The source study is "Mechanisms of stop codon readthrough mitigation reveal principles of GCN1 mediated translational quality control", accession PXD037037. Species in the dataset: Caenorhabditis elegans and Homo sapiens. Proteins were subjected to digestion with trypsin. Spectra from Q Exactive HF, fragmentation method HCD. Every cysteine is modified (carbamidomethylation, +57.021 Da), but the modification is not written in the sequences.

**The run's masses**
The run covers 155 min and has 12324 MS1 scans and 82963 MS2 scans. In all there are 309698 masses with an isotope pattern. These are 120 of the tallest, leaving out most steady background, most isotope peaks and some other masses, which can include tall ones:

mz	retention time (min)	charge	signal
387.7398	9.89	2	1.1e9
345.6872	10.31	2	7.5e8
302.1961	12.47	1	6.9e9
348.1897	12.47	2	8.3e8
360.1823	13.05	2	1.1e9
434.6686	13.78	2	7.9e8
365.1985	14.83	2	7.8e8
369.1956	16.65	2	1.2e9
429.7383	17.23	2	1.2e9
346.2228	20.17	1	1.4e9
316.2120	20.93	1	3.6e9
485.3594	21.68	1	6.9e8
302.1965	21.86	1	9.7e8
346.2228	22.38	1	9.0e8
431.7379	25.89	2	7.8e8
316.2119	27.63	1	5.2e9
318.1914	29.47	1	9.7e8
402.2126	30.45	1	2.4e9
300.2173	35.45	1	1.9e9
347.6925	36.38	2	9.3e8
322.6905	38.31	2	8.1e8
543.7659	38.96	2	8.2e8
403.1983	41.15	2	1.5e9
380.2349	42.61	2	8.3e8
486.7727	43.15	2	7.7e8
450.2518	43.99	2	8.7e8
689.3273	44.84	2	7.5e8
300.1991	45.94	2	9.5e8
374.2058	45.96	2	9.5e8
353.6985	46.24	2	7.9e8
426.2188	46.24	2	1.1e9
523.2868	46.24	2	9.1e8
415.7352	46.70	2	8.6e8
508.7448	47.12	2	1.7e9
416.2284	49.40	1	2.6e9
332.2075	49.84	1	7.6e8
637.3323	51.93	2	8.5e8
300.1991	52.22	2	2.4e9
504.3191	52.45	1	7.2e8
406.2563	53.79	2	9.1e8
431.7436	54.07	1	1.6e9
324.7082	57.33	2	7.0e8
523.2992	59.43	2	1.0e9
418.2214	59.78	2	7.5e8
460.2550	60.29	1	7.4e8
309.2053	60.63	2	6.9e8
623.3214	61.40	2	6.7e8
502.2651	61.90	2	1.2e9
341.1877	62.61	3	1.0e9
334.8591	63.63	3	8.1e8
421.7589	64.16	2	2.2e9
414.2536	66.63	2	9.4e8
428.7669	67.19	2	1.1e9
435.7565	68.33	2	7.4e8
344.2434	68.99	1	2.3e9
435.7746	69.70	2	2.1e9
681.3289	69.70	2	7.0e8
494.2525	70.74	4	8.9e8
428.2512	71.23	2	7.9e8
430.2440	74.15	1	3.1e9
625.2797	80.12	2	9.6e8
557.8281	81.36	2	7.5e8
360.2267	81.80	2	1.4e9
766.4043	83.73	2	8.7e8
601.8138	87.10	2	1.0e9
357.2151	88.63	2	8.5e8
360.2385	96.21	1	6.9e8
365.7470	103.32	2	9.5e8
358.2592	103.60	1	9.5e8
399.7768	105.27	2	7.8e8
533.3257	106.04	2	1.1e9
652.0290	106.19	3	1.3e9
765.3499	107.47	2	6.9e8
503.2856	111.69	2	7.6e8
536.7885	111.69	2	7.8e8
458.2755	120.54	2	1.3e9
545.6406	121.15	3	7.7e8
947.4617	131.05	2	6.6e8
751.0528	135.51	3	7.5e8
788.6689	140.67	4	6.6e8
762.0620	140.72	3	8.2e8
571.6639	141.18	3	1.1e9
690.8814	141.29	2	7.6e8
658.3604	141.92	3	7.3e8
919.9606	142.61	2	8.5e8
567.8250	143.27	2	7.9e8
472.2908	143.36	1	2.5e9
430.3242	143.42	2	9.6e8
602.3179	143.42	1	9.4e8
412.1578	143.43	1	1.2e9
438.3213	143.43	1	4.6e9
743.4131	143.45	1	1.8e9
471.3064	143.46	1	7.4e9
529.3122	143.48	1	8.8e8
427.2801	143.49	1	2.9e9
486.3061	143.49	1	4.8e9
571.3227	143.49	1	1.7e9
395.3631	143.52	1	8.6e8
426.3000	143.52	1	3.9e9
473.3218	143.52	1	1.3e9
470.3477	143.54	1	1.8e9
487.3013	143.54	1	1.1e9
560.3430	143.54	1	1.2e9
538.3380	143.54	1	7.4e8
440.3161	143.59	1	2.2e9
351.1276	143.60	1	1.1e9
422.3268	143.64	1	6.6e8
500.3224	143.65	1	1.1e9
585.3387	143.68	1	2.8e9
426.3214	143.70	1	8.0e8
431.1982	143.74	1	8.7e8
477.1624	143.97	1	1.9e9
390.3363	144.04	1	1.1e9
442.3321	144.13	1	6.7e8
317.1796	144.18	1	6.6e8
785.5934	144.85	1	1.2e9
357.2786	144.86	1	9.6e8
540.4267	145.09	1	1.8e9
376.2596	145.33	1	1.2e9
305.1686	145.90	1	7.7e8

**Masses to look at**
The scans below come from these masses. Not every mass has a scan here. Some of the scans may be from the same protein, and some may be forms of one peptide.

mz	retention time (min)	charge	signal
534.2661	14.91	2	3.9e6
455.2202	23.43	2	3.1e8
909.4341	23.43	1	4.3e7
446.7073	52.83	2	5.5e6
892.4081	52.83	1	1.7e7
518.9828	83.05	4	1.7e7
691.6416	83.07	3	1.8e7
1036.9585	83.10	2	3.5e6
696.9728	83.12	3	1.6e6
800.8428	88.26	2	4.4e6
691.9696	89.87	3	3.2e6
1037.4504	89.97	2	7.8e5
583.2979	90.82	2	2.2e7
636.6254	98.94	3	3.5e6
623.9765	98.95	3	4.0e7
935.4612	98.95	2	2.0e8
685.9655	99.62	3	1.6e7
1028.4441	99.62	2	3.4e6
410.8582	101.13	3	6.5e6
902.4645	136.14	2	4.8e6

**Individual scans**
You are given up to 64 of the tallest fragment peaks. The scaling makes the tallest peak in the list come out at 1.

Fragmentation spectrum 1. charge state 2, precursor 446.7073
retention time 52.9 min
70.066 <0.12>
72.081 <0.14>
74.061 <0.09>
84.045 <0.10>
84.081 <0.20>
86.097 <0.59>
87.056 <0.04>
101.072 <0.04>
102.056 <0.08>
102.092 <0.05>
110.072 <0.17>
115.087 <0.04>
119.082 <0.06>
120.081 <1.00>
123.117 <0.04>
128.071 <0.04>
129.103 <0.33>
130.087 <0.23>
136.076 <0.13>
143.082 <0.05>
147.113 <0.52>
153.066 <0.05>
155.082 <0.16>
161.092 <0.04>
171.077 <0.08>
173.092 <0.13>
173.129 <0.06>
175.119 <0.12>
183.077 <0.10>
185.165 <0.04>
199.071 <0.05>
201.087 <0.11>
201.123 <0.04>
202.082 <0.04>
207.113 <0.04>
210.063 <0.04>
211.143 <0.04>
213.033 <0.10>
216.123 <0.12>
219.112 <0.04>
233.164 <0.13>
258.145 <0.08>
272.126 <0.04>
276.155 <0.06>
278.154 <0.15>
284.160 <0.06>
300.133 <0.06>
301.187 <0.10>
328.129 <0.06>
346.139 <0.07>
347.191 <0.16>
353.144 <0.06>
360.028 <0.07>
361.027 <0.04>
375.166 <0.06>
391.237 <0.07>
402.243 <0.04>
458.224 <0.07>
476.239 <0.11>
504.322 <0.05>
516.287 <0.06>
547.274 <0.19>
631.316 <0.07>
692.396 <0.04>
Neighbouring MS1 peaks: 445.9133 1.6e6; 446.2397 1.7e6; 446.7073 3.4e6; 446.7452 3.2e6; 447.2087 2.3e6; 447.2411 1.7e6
Putative IDs:
  [-17.0265]-QSFAEAEK 99%
From: C-type lectin domain-containing protein (clec-266, H2KZ07)
Fragment ions: 120.081 -> Imm-F; 147.113 -> y1; 129.103 -> y1-H2O; 130.087 -> y1-NH3; 84.081 -> Imm-K-NH3; 547.274 -> y5; 347.191 -> y3; 476.239 -> y4; 84.045 -> a1; 102.056 -> Imm-E; 171.077 -> a2; 258.145 -> y2-H2O; 458.224 -> y4-H2O; 346.139 -> b3; 276.155 -> y2; 328.129 -> b3-H2O; 199.071 -> b2; 101.072 -> Imm-Q; 272.126 -> internal-AEA

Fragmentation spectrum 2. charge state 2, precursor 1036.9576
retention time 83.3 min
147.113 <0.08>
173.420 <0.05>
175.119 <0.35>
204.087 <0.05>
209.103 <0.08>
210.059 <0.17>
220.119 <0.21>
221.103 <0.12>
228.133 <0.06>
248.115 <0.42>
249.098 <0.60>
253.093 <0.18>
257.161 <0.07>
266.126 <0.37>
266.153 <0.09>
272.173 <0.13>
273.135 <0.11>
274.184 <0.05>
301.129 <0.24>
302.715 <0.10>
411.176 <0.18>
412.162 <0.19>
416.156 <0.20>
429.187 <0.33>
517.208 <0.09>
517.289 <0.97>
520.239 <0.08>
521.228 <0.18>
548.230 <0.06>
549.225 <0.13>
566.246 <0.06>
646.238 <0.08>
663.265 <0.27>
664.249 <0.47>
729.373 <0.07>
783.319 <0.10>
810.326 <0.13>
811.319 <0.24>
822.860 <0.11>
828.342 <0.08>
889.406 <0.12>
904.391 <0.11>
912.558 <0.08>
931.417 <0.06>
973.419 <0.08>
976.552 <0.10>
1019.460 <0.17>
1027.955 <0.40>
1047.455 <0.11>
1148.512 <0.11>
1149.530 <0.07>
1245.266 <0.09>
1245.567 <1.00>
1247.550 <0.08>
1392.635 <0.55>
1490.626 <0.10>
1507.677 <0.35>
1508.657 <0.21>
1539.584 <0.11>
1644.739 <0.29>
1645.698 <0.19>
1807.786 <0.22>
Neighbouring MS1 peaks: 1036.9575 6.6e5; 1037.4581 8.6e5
Putative IDs:
  QHYHDFPTGTCPDGWVR 99%
From: C-type lectin domain-containing protein (clec-266, H2KZ07)
Fragment ions: 1245.567 -> y11; 517.289 -> y4; 249.098 -> b2-NH3; 1392.635 -> y12; 664.249 -> b5-NH3; 248.115 -> b2-H2O; 1027.955 -> precursor-H2O²⁺; 266.126 -> b2; 1507.677 -> y13; 175.119 -> y1; 429.187 -> b3; 1644.739 -> y14; 663.265 -> b5-H2O; 301.129 -> internal-HY; 811.319 -> b6-NH3; 1807.786 -> y15; 416.156 -> internal-YHD; 412.162 -> b3-NH3; 411.176 -> b3-H2O; 253.093 -> internal-HD; 549.225 -> b4-NH3; 810.326 -> b6-H2O; 889.406 -> y7; 1047.455 -> y9; 273.135 -> internal-HY-CO; 822.860 -> y14²⁺; 1148.512 -> y10; 1539.584 -> b13-NH3; 904.391 -> y15²⁺; 1490.626 -> y13-NH3; 517.208 -> internal-PTGTC; 828.342 -> b6; 973.419 -> y8-NH3; 257.161 -> y2-NH3; 729.373 -> y6; 566.246 -> b4; 548.230 -> b4-H2O; 274.184 -> y2

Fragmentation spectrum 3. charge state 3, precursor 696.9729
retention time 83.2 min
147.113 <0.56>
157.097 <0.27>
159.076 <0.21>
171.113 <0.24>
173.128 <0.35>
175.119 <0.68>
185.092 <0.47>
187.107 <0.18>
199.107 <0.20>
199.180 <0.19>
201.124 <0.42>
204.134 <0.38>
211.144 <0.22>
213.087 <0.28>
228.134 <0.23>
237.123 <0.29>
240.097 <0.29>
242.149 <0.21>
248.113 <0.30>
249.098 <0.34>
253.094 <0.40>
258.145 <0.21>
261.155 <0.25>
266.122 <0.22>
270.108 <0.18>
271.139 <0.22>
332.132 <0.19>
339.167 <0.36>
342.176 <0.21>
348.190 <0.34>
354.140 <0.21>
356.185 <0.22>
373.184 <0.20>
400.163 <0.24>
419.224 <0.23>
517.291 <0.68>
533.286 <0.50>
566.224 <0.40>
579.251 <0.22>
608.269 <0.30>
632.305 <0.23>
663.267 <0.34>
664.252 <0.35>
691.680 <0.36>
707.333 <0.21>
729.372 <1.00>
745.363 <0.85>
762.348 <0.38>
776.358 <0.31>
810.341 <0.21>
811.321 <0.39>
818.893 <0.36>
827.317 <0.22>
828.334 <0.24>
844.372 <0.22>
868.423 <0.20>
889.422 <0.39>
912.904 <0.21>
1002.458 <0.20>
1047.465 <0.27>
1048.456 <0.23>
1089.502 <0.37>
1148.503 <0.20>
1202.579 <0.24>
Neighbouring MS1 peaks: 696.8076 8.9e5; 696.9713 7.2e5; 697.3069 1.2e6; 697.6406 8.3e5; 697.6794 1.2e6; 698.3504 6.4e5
Putative IDs:
  QHYHDFP[+15.9949]TGTCPDGWVR 30%
  QHYHDFPTGTCP[+15.9949]DGWVR 5%
From: C-type lectin domain-containing protein (clec-266, H2KZ07), if the peptide is right
Fragment ions (first sequence): 729.372 -> y6; 175.119 -> y1; 517.291 -> y4; 811.321 -> b6-NH3; 664.252 -> b5-NH3; 249.098 -> b2-NH3; 663.267 -> b5-H2O; 248.113 -> b2-H2O; 1047.465 -> y9; 828.334 -> b6; 632.305 -> y5; 356.185 -> y6-H2O²⁺; 266.122 -> b2; 810.341 -> b6-H2O; 1148.503 -> y10; 332.132 -> b5-H2O²⁺; 270.108 -> internal-PDG

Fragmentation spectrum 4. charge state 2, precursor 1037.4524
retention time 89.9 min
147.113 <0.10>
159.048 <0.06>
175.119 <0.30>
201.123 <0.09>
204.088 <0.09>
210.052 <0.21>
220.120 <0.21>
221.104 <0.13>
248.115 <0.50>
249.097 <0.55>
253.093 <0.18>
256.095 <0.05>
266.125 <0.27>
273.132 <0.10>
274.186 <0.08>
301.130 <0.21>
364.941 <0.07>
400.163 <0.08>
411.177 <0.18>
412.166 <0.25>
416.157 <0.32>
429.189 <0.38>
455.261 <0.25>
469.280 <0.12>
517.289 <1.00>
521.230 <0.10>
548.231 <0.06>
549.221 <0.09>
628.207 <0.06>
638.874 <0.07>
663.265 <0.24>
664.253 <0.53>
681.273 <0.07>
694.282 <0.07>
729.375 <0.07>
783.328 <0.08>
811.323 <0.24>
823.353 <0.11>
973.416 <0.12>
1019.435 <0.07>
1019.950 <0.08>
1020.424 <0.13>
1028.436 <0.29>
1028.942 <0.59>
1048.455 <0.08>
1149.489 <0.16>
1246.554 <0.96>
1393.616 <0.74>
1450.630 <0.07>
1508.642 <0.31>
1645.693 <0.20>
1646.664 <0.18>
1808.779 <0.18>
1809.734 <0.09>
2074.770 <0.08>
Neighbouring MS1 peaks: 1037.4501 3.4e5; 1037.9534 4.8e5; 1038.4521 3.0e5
Putative IDs: unassigned

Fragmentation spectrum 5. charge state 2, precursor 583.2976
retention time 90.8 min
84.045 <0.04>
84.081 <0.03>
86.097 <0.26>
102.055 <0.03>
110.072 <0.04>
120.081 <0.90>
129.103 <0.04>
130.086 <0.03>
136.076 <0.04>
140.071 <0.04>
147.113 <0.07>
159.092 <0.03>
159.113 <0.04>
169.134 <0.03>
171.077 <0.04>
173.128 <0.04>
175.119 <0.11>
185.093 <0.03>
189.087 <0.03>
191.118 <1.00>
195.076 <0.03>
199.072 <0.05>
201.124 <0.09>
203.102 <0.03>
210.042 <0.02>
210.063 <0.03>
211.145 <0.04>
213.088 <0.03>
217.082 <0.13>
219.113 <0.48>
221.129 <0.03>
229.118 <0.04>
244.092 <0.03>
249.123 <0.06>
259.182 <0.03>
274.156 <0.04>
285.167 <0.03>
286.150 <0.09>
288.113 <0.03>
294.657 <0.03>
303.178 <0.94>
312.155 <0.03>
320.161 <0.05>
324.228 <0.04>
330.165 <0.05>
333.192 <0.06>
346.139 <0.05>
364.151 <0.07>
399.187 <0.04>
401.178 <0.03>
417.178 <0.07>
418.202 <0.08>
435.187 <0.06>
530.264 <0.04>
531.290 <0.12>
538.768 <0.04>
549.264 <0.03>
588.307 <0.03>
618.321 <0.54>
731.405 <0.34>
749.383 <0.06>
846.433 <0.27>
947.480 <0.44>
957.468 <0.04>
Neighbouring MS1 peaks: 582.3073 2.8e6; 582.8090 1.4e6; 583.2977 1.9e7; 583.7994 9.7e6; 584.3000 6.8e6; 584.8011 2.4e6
Putative IDs:
  AFTDISLDQR 99%
From: C-type lectin domain-containing protein (clec-266, H2KZ07)
Fragment ions: 191.118 -> a2; 303.178 -> y2; 120.081 -> Imm-F; 618.321 -> y5; 219.113 -> b2; 947.480 -> y8; 731.405 -> y6; 846.433 -> y7; 86.097 -> Imm-L/I; 217.082 -> internal-TD; 531.290 -> y4; 175.119 -> y1; 201.124 -> internal-IS; 286.150 -> y2-NH3; 418.202 -> y3; 417.178 -> b4-H2O; 364.151 -> internal-FTD; 435.187 -> b4; 249.123 -> internal-FT; 330.165 -> internal-TDI; 346.139 -> internal-FTD-H2O; 320.161 -> b3; 199.072 -> internal-TD-H2O; 84.045 -> Imm-Q-NH3; 538.768 -> y9-H2O²⁺; 173.128 -> internal-IS-CO; 530.264 -> b5-H2O; 229.118 -> internal-DI; 221.129 -> internal-FT-CO; 189.087 -> internal-TD-CO; 244.092 -> internal-DQ; 401.178 -> y3-NH3; 285.167 -> y2-H2O; 312.155 -> internal-TDI-H2O

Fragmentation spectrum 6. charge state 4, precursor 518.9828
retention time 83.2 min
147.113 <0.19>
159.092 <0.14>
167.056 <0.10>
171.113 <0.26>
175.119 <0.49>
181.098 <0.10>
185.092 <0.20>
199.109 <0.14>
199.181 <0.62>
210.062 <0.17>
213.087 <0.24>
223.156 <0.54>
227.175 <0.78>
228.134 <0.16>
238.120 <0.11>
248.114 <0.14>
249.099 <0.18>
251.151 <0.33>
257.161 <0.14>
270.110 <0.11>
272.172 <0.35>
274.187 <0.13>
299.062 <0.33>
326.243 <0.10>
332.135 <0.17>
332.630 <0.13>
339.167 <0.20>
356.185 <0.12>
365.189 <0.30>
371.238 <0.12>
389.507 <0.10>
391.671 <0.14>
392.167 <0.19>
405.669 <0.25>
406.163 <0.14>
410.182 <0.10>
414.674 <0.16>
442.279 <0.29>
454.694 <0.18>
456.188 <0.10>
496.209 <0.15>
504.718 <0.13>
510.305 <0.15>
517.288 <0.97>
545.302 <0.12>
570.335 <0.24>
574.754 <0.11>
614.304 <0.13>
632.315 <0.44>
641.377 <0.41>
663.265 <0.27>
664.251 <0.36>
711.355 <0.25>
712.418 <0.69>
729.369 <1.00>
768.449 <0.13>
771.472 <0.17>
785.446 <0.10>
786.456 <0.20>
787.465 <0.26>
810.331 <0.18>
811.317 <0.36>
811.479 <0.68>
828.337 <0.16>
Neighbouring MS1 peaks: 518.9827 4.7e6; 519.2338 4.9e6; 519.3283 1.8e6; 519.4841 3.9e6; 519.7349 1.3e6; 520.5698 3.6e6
Same neutral mass as scan 2, at another charge and at about the same time. Recurring here: that scan's b6, y1, y2, y4 and y6.
Putative IDs:
  QHYHDFPTGTCPDGWVR 90%
From: C-type lectin domain-containing protein (clec-266, H2KZ07)
Fragment ions: 729.369 -> y6; 517.288 -> y4; 175.119 -> y1; 632.315 -> y5; 811.317 -> b6-NH3; 664.251 -> b5-NH3; 365.189 -> y6²⁺; 663.265 -> b5-H2O; 171.113 -> internal-PT-CO; 405.669 -> b6-H2O²⁺; 711.355 -> y6-H2O; 213.087 -> internal-PD; 185.092 -> internal-PD-CO; 810.331 -> b6-H2O; 454.694 -> b7-NH3²⁺; 249.099 -> b2-NH3; 332.135 -> b5-H2O²⁺; 414.674 -> b6²⁺; 828.337 -> b6; 248.114 -> b2-H2O; 199.109 -> internal-PT; 406.163 -> b6-NH3²⁺; 159.092 -> Imm-W; 257.161 -> y2-NH3; 614.304 -> y5-H2O; 504.718 -> b8-H2O²⁺; 332.630 -> b5-NH3²⁺; 274.187 -> y2; 356.185 -> y6-H2O²⁺; 574.754 -> y10²⁺; 270.110 -> internal-PDG; 456.188 -> internal-PDGW; 181.098 -> internal-PT-H2O

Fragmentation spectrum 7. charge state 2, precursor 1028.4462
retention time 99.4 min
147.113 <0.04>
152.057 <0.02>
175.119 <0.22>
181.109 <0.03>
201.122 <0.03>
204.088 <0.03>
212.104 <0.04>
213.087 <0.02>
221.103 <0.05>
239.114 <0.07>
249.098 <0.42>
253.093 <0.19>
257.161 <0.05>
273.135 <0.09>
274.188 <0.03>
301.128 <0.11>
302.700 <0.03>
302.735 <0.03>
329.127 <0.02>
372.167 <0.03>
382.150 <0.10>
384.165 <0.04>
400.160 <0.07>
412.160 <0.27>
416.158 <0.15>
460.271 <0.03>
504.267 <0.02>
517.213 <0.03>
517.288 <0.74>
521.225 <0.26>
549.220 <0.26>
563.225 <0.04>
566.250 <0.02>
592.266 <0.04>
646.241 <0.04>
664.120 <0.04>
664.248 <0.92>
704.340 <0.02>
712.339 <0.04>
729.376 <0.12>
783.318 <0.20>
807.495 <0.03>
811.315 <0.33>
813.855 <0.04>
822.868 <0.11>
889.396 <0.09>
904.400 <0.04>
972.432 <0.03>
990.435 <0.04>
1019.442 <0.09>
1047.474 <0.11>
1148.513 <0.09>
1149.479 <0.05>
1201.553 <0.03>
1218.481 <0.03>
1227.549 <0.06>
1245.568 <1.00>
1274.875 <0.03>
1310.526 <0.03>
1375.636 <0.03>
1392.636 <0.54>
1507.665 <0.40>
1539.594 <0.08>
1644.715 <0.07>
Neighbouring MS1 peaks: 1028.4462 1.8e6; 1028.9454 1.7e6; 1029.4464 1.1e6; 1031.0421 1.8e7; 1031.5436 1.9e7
Compared with scan 2, this peptide measures about 17.02 Da lighter. Recurring here: scan 2's y9, y10, y11, y12, y13, y14, y14²⁺ and y15²⁺. Moved by the same mass: scan 2's b2 to 249.098, b3 to 412.160, b4 to 549.220, b6 to 811.315.
Putative IDs:
  [-17.0265]-QHYHDFPTGTCPDGWVR 99%
From: C-type lectin domain-containing protein (clec-266, H2KZ07)
Fragment ions: 1245.568 -> y11; 664.248 -> b5; 517.288 -> y4; 1392.636 -> y12; 249.098 -> b2; 1507.665 -> y13; 811.315 -> b6; 412.160 -> b3; 521.225 -> a4; 549.220 -> b4; 175.119 -> y1; 783.318 -> a6; 253.093 -> internal-HD; 416.158 -> internal-YHD; 729.376 -> y6; 822.868 -> y14²⁺; 1047.474 -> y9; 301.128 -> internal-HY; 1148.513 -> y10; 889.396 -> y7; 1019.442 -> precursor-H2O²⁺; 273.135 -> internal-HY-CO; 1539.594 -> b13; 1644.715 -> y14; 400.160 -> internal-HDF; 1227.549 -> y11-H2O; 221.103 -> a2; 257.161 -> y2-NH3; 1149.479 -> b10-H2O; 384.165 -> a3; 990.435 -> y8; 813.855 -> y14-H2O²⁺; 563.225 -> internal-YHDF; 646.241 -> b5-H2O; 712.339 -> y6-NH3; 904.400 -> y15²⁺; 972.432 -> y8-H2O; 460.271 -> y3; 274.188 -> y2; 566.250 -> y10-NH3²⁺; 213.087 -> internal-PD

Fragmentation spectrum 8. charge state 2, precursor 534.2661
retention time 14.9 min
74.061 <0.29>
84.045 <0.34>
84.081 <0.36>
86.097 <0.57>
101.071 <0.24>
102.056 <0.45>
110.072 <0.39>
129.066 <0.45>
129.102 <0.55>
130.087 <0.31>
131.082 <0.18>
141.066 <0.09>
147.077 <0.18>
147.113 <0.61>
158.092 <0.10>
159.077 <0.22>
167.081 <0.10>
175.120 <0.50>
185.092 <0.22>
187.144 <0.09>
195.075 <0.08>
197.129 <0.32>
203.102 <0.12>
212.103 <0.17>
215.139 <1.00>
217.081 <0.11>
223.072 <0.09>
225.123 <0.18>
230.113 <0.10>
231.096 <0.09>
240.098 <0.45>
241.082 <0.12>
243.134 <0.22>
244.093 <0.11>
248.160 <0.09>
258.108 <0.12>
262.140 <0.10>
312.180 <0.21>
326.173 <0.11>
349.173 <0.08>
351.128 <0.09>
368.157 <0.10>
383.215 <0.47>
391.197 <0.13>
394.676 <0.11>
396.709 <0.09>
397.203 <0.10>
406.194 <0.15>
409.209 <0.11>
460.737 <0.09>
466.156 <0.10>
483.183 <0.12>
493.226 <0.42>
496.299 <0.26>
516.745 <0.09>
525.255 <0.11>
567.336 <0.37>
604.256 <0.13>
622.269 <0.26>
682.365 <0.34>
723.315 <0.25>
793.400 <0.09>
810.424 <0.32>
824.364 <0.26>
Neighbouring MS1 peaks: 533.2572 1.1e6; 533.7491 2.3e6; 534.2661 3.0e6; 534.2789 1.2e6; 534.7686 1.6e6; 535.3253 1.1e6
Putative IDs: no peptide assigned

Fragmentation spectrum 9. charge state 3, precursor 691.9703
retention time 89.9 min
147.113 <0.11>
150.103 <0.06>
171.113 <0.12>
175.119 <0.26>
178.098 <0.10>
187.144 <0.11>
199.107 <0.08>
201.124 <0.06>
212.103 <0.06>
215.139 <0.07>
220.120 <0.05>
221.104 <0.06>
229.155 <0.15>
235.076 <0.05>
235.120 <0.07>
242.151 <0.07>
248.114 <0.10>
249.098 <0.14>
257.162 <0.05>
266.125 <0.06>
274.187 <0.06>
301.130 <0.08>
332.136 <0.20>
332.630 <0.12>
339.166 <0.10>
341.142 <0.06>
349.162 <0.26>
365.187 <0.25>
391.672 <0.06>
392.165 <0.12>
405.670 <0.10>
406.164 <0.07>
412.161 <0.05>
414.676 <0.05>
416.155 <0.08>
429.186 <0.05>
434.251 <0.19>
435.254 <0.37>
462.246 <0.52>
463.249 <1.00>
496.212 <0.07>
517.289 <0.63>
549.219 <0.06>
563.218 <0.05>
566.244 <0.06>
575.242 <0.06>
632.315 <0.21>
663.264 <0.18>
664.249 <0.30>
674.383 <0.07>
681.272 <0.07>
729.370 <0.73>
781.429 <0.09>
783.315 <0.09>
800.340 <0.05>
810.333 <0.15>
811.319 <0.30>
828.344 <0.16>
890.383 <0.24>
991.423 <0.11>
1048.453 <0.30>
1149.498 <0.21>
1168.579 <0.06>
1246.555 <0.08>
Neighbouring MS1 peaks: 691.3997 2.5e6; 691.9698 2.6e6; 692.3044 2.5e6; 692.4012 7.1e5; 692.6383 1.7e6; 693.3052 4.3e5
Putative IDs: not identified

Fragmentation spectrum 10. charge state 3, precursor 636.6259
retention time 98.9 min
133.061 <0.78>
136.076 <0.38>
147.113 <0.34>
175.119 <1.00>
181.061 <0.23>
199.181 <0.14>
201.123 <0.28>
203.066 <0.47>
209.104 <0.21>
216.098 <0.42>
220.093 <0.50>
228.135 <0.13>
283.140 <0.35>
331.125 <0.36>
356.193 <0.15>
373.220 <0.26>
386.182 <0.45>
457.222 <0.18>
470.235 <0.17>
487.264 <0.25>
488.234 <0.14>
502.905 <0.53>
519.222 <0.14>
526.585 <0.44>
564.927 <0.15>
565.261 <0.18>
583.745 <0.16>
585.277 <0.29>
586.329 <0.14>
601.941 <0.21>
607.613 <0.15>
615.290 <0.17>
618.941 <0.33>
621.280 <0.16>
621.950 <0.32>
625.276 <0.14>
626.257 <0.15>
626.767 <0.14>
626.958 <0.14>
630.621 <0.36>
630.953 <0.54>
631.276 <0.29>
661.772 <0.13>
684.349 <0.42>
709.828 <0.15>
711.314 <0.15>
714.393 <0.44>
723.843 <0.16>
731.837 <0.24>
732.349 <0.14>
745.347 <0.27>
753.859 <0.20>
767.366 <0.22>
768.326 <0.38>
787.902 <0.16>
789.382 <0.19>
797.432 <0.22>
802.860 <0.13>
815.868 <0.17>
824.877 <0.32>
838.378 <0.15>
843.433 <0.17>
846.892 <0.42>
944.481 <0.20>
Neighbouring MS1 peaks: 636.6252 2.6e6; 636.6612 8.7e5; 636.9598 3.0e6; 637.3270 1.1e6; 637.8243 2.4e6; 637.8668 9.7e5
Putative IDs: no confident match

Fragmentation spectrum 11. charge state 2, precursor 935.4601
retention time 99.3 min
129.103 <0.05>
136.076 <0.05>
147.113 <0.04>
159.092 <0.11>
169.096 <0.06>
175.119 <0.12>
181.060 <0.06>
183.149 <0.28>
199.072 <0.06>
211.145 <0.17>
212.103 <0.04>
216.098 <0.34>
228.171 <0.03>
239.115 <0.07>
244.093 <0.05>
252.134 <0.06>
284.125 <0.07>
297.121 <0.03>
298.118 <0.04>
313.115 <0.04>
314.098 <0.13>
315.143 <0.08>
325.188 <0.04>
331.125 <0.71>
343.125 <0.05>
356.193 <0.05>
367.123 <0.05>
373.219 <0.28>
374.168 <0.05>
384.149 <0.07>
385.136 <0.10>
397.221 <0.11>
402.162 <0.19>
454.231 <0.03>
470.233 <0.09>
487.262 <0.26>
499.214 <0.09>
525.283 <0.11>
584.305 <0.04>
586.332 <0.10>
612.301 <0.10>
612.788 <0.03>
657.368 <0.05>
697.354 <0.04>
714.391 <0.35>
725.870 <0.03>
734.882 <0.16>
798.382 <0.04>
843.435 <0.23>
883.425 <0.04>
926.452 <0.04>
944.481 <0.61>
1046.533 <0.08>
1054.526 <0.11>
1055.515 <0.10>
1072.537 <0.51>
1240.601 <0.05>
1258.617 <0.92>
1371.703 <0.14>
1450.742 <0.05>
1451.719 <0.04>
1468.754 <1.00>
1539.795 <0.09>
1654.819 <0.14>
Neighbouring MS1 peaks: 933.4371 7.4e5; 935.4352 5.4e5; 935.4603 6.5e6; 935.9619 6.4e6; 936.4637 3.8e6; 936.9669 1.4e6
Putative IDs:
  SQDAPIWQTEGAVNPTR 99%
From: C-type lectin domain-containing protein (clec-266, H2KZ07)
Fragment ions: 1468.754 -> y13; 1258.617 -> y11; 331.125 -> b3; 944.481 -> y9; 1072.537 -> y10; 714.391 -> y7; 216.098 -> b2; 373.219 -> y3; 183.149 -> internal-PI-CO; 487.262 -> y4; 843.435 -> y8; 402.162 -> b4; 211.145 -> internal-PI; 734.882 -> y13²⁺; 1371.703 -> y12; 1654.819 -> y15; 314.098 -> b3-NH3; 175.119 -> y1; 525.283 -> internal-PIWQ; 397.221 -> internal-PIW; 159.092 -> Imm-W; 1054.526 -> y10-H2O; 385.136 -> b4-NH3; 1055.515 -> y10-NH3; 586.332 -> y5; 612.301 -> b6; 470.233 -> y4-NH3; 1539.795 -> y14; 499.214 -> b5; 315.143 -> internal-WQ; 384.149 -> b4-H2O; 284.125 -> internal-DAP; 199.072 -> b2-NH3; 169.096 -> internal-AP; 356.193 -> y3-NH3; 374.168 -> a4; 657.368 -> y6; 1240.601 -> y11-H2O; 1450.742 -> y13-H2O; 244.093 -> internal-QD; 212.103 -> internal-NP; 313.115 -> b3-H2O; 798.382 -> b7; 584.305 -> a6; 1451.719 -> y13-NH3; 883.425 -> y16-NH3²⁺; 725.870 -> y13-H2O²⁺

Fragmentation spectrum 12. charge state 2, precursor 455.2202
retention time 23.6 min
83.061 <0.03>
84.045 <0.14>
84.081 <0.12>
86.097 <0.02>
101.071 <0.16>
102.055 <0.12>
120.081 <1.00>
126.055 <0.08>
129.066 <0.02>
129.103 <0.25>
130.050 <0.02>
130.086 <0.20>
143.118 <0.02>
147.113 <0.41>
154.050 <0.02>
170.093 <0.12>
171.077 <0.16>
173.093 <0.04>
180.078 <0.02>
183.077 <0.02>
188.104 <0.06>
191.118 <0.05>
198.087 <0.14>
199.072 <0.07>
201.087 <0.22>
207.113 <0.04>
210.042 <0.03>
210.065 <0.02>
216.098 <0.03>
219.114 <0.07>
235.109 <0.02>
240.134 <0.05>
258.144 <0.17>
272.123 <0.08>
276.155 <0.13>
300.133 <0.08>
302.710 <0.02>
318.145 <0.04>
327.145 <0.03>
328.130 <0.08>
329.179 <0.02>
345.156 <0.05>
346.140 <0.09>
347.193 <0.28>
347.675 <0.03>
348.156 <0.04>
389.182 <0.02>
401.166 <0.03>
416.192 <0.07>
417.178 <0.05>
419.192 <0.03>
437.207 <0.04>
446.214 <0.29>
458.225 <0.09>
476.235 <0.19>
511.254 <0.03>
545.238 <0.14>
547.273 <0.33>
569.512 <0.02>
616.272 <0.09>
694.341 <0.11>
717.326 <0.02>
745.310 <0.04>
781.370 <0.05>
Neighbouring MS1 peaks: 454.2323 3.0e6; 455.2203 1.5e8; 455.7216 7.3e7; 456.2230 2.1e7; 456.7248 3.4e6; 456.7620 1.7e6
Relative to scan 1, the neutral mass is about 17.03 Da heavier. Shared peaks include scan 1's y1, y2, y3, y4 and y5. Moved by the same mass: that scan's b2 to 216.098.
Putative IDs:
  QSFAEAEK 99%
From: C-type lectin domain-containing protein (clec-266, H2KZ07)
Fragment ions: 120.081 -> Imm-F; 147.113 -> y1; 547.273 -> y5; 446.214 -> precursor-H2O²⁺; 347.193 -> y3; 129.103 -> y1-H2O; 201.087 -> internal-AE; 130.086 -> y1-NH3; 476.235 -> y4; 258.144 -> y2-H2O; 101.071 -> a1; 198.087 -> b2-H2O; 84.045 -> Imm-E-H2O; 545.238 -> b5-H2O; 276.155 -> y2; 102.055 -> Imm-E; 84.081 -> Imm-K-NH3; 694.341 -> y6; 346.140 -> b3-NH3; 458.225 -> y4-H2O; 616.272 -> b6-H2O; 272.123 -> internal-AEA; 416.192 -> b4-H2O; 199.072 -> b2-NH3; 219.114 -> internal-FA; 188.104 -> a2; 345.156 -> b3-H2O; 191.118 -> internal-FA-CO; 417.178 -> b4-NH3; 781.370 -> y7; 173.093 -> internal-AE-CO; 348.156 -> internal-FAE; 207.113 -> internal-SF-CO; 745.310 -> b7-H2O; 419.192 -> internal-FAEA; 216.098 -> b2; 347.675 -> y6²⁺; 401.166 -> internal-AEAE; 183.077 -> internal-AE-H2O; 235.109 -> internal-SF; 329.179 -> y3-H2O

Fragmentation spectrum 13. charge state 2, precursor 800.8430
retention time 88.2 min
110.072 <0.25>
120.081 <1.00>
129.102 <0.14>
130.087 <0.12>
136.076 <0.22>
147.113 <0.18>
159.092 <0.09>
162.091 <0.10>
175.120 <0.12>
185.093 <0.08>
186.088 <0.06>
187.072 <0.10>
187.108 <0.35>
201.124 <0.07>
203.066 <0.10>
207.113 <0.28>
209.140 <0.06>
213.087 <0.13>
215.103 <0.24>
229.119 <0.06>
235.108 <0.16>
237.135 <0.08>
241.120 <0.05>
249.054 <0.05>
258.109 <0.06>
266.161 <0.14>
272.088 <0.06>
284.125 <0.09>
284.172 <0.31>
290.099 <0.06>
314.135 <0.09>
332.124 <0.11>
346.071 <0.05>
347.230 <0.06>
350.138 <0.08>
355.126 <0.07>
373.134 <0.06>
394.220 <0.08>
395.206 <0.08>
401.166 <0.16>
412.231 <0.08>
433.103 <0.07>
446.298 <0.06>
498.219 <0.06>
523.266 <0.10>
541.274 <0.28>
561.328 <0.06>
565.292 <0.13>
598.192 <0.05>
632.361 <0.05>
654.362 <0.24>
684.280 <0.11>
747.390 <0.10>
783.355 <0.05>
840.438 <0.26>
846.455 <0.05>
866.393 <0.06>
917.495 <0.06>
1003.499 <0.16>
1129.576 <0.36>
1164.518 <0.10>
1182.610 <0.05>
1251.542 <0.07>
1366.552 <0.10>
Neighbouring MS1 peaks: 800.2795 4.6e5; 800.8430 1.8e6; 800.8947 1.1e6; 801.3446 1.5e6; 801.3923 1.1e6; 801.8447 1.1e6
Putative IDs: no reliable match

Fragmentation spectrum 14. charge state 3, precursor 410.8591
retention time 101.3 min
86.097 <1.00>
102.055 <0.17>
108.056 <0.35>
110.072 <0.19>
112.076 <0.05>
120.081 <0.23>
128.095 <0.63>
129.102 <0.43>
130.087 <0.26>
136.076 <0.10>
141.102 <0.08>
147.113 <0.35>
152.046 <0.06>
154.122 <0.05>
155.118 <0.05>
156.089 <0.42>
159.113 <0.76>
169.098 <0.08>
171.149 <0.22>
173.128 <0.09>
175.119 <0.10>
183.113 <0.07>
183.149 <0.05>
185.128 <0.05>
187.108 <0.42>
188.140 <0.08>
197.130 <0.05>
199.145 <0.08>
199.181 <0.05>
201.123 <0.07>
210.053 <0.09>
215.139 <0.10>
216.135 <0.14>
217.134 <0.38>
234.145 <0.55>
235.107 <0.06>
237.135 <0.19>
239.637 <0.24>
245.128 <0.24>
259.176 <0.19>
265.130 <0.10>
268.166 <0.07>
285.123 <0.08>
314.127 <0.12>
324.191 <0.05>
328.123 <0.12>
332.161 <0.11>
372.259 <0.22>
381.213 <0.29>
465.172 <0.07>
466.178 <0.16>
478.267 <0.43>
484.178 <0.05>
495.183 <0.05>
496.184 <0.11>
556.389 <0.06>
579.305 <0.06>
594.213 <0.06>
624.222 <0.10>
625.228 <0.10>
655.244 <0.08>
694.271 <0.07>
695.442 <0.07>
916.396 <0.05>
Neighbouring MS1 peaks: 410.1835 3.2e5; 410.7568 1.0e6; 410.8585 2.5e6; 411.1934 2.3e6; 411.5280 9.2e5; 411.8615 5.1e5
Putative IDs: none found

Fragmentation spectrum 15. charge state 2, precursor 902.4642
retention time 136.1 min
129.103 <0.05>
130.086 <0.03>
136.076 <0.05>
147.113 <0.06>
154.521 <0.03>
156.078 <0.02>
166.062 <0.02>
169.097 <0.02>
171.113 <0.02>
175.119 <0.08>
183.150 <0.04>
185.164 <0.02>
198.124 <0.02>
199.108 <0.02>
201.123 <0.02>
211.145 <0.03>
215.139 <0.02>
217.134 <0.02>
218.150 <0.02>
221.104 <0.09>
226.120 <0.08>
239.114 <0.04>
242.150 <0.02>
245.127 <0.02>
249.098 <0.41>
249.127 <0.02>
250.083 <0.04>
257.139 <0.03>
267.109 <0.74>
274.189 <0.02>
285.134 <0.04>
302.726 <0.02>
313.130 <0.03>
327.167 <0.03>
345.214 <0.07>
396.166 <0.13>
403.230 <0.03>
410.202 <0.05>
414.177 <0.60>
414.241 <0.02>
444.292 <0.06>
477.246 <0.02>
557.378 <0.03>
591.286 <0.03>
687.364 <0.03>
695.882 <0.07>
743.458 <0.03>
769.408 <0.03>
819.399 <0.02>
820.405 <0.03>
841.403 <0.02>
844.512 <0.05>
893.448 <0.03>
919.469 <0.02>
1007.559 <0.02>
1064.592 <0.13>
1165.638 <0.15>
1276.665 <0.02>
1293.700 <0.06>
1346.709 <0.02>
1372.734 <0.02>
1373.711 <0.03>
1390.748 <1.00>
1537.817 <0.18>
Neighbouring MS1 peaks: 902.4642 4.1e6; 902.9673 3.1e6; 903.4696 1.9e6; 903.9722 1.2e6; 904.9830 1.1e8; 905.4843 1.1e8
Putative IDs:
  EHFPQTGYTWIGLVR 99%
From: C-type lectin domain-containing protein (clec-266, H2KZ07)
Fragment ions: 1390.748 -> y12; 267.109 -> b2; 414.177 -> b3; 249.098 -> b2-H2O; 1537.817 -> y13; 1165.638 -> y10; 396.166 -> b3-H2O; 1064.592 -> y9; 226.120 -> internal-PQ; 175.119 -> y1; 695.882 -> y12²⁺; 1293.700 -> y11; 444.292 -> y4; 136.076 -> Imm-Y; 844.512 -> y7; 239.114 -> a2; 285.134 -> internal-HF; 743.458 -> y6; 557.378 -> y5; 1373.711 -> y12-NH3; 769.408 -> y13²⁺; 687.364 -> y12-NH3²⁺; 327.167 -> internal-PQT; 257.139 -> internal-HF-CO; 893.448 -> precursor-H2O²⁺; 1007.559 -> y8; 171.113 -> internal-IG; 217.134 -> internal-FP-CO; 274.189 -> y2; 1372.734 -> y12-H2O; 1276.665 -> y11-NH3; 414.241 -> y7-NH3²⁺; 198.124 -> internal-PQ-CO; 245.127 -> internal-FP

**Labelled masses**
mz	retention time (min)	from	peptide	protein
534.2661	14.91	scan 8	not assigned	-
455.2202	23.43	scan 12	QSFAEAEK	clec-266
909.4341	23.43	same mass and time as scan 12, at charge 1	QSFAEAEK	clec-266
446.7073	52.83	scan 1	[-17.0265]-QSFAEAEK	clec-266
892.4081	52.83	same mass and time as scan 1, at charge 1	[-17.0265]-QSFAEAEK	clec-266
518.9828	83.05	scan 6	QHYHDFPTGTCPDGWVR	clec-266
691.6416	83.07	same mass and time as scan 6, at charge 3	QHYHDFPTGTCPDGWVR	clec-266
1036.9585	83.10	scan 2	QHYHDFPTGTCPDGWVR	clec-266
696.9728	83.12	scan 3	QHYHDFP[+15.9949]TGTCPDGWVR (only a guess)	clec-266, if the peptide is right
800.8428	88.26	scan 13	not assigned	-
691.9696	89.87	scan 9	not assigned	-
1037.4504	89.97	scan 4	not assigned	-
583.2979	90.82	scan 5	AFTDISLDQR	clec-266
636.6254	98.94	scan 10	not assigned	-
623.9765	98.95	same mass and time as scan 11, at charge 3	SQDAPIWQTEGAVNPTR	clec-266
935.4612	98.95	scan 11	SQDAPIWQTEGAVNPTR	clec-266
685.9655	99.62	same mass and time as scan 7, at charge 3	[-17.0265]-QHYHDFPTGTCPDGWVR	clec-266
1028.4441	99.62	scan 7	[-17.0265]-QHYHDFPTGTCPDGWVR	clec-266
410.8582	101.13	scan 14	not assigned	-
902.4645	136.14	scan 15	EHFPQTGYTWIGLVR	clec-266

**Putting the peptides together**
- Scans 1, 2, 5, 6, 7, 11, 12 and 15: 5 peptides of C-type lectin domain-containing protein (clec-266, H2KZ07). These scans cover residues 74-100, 113-120, 143-157 and 164-180 of its 248 residues. Scan 3 may belong here too.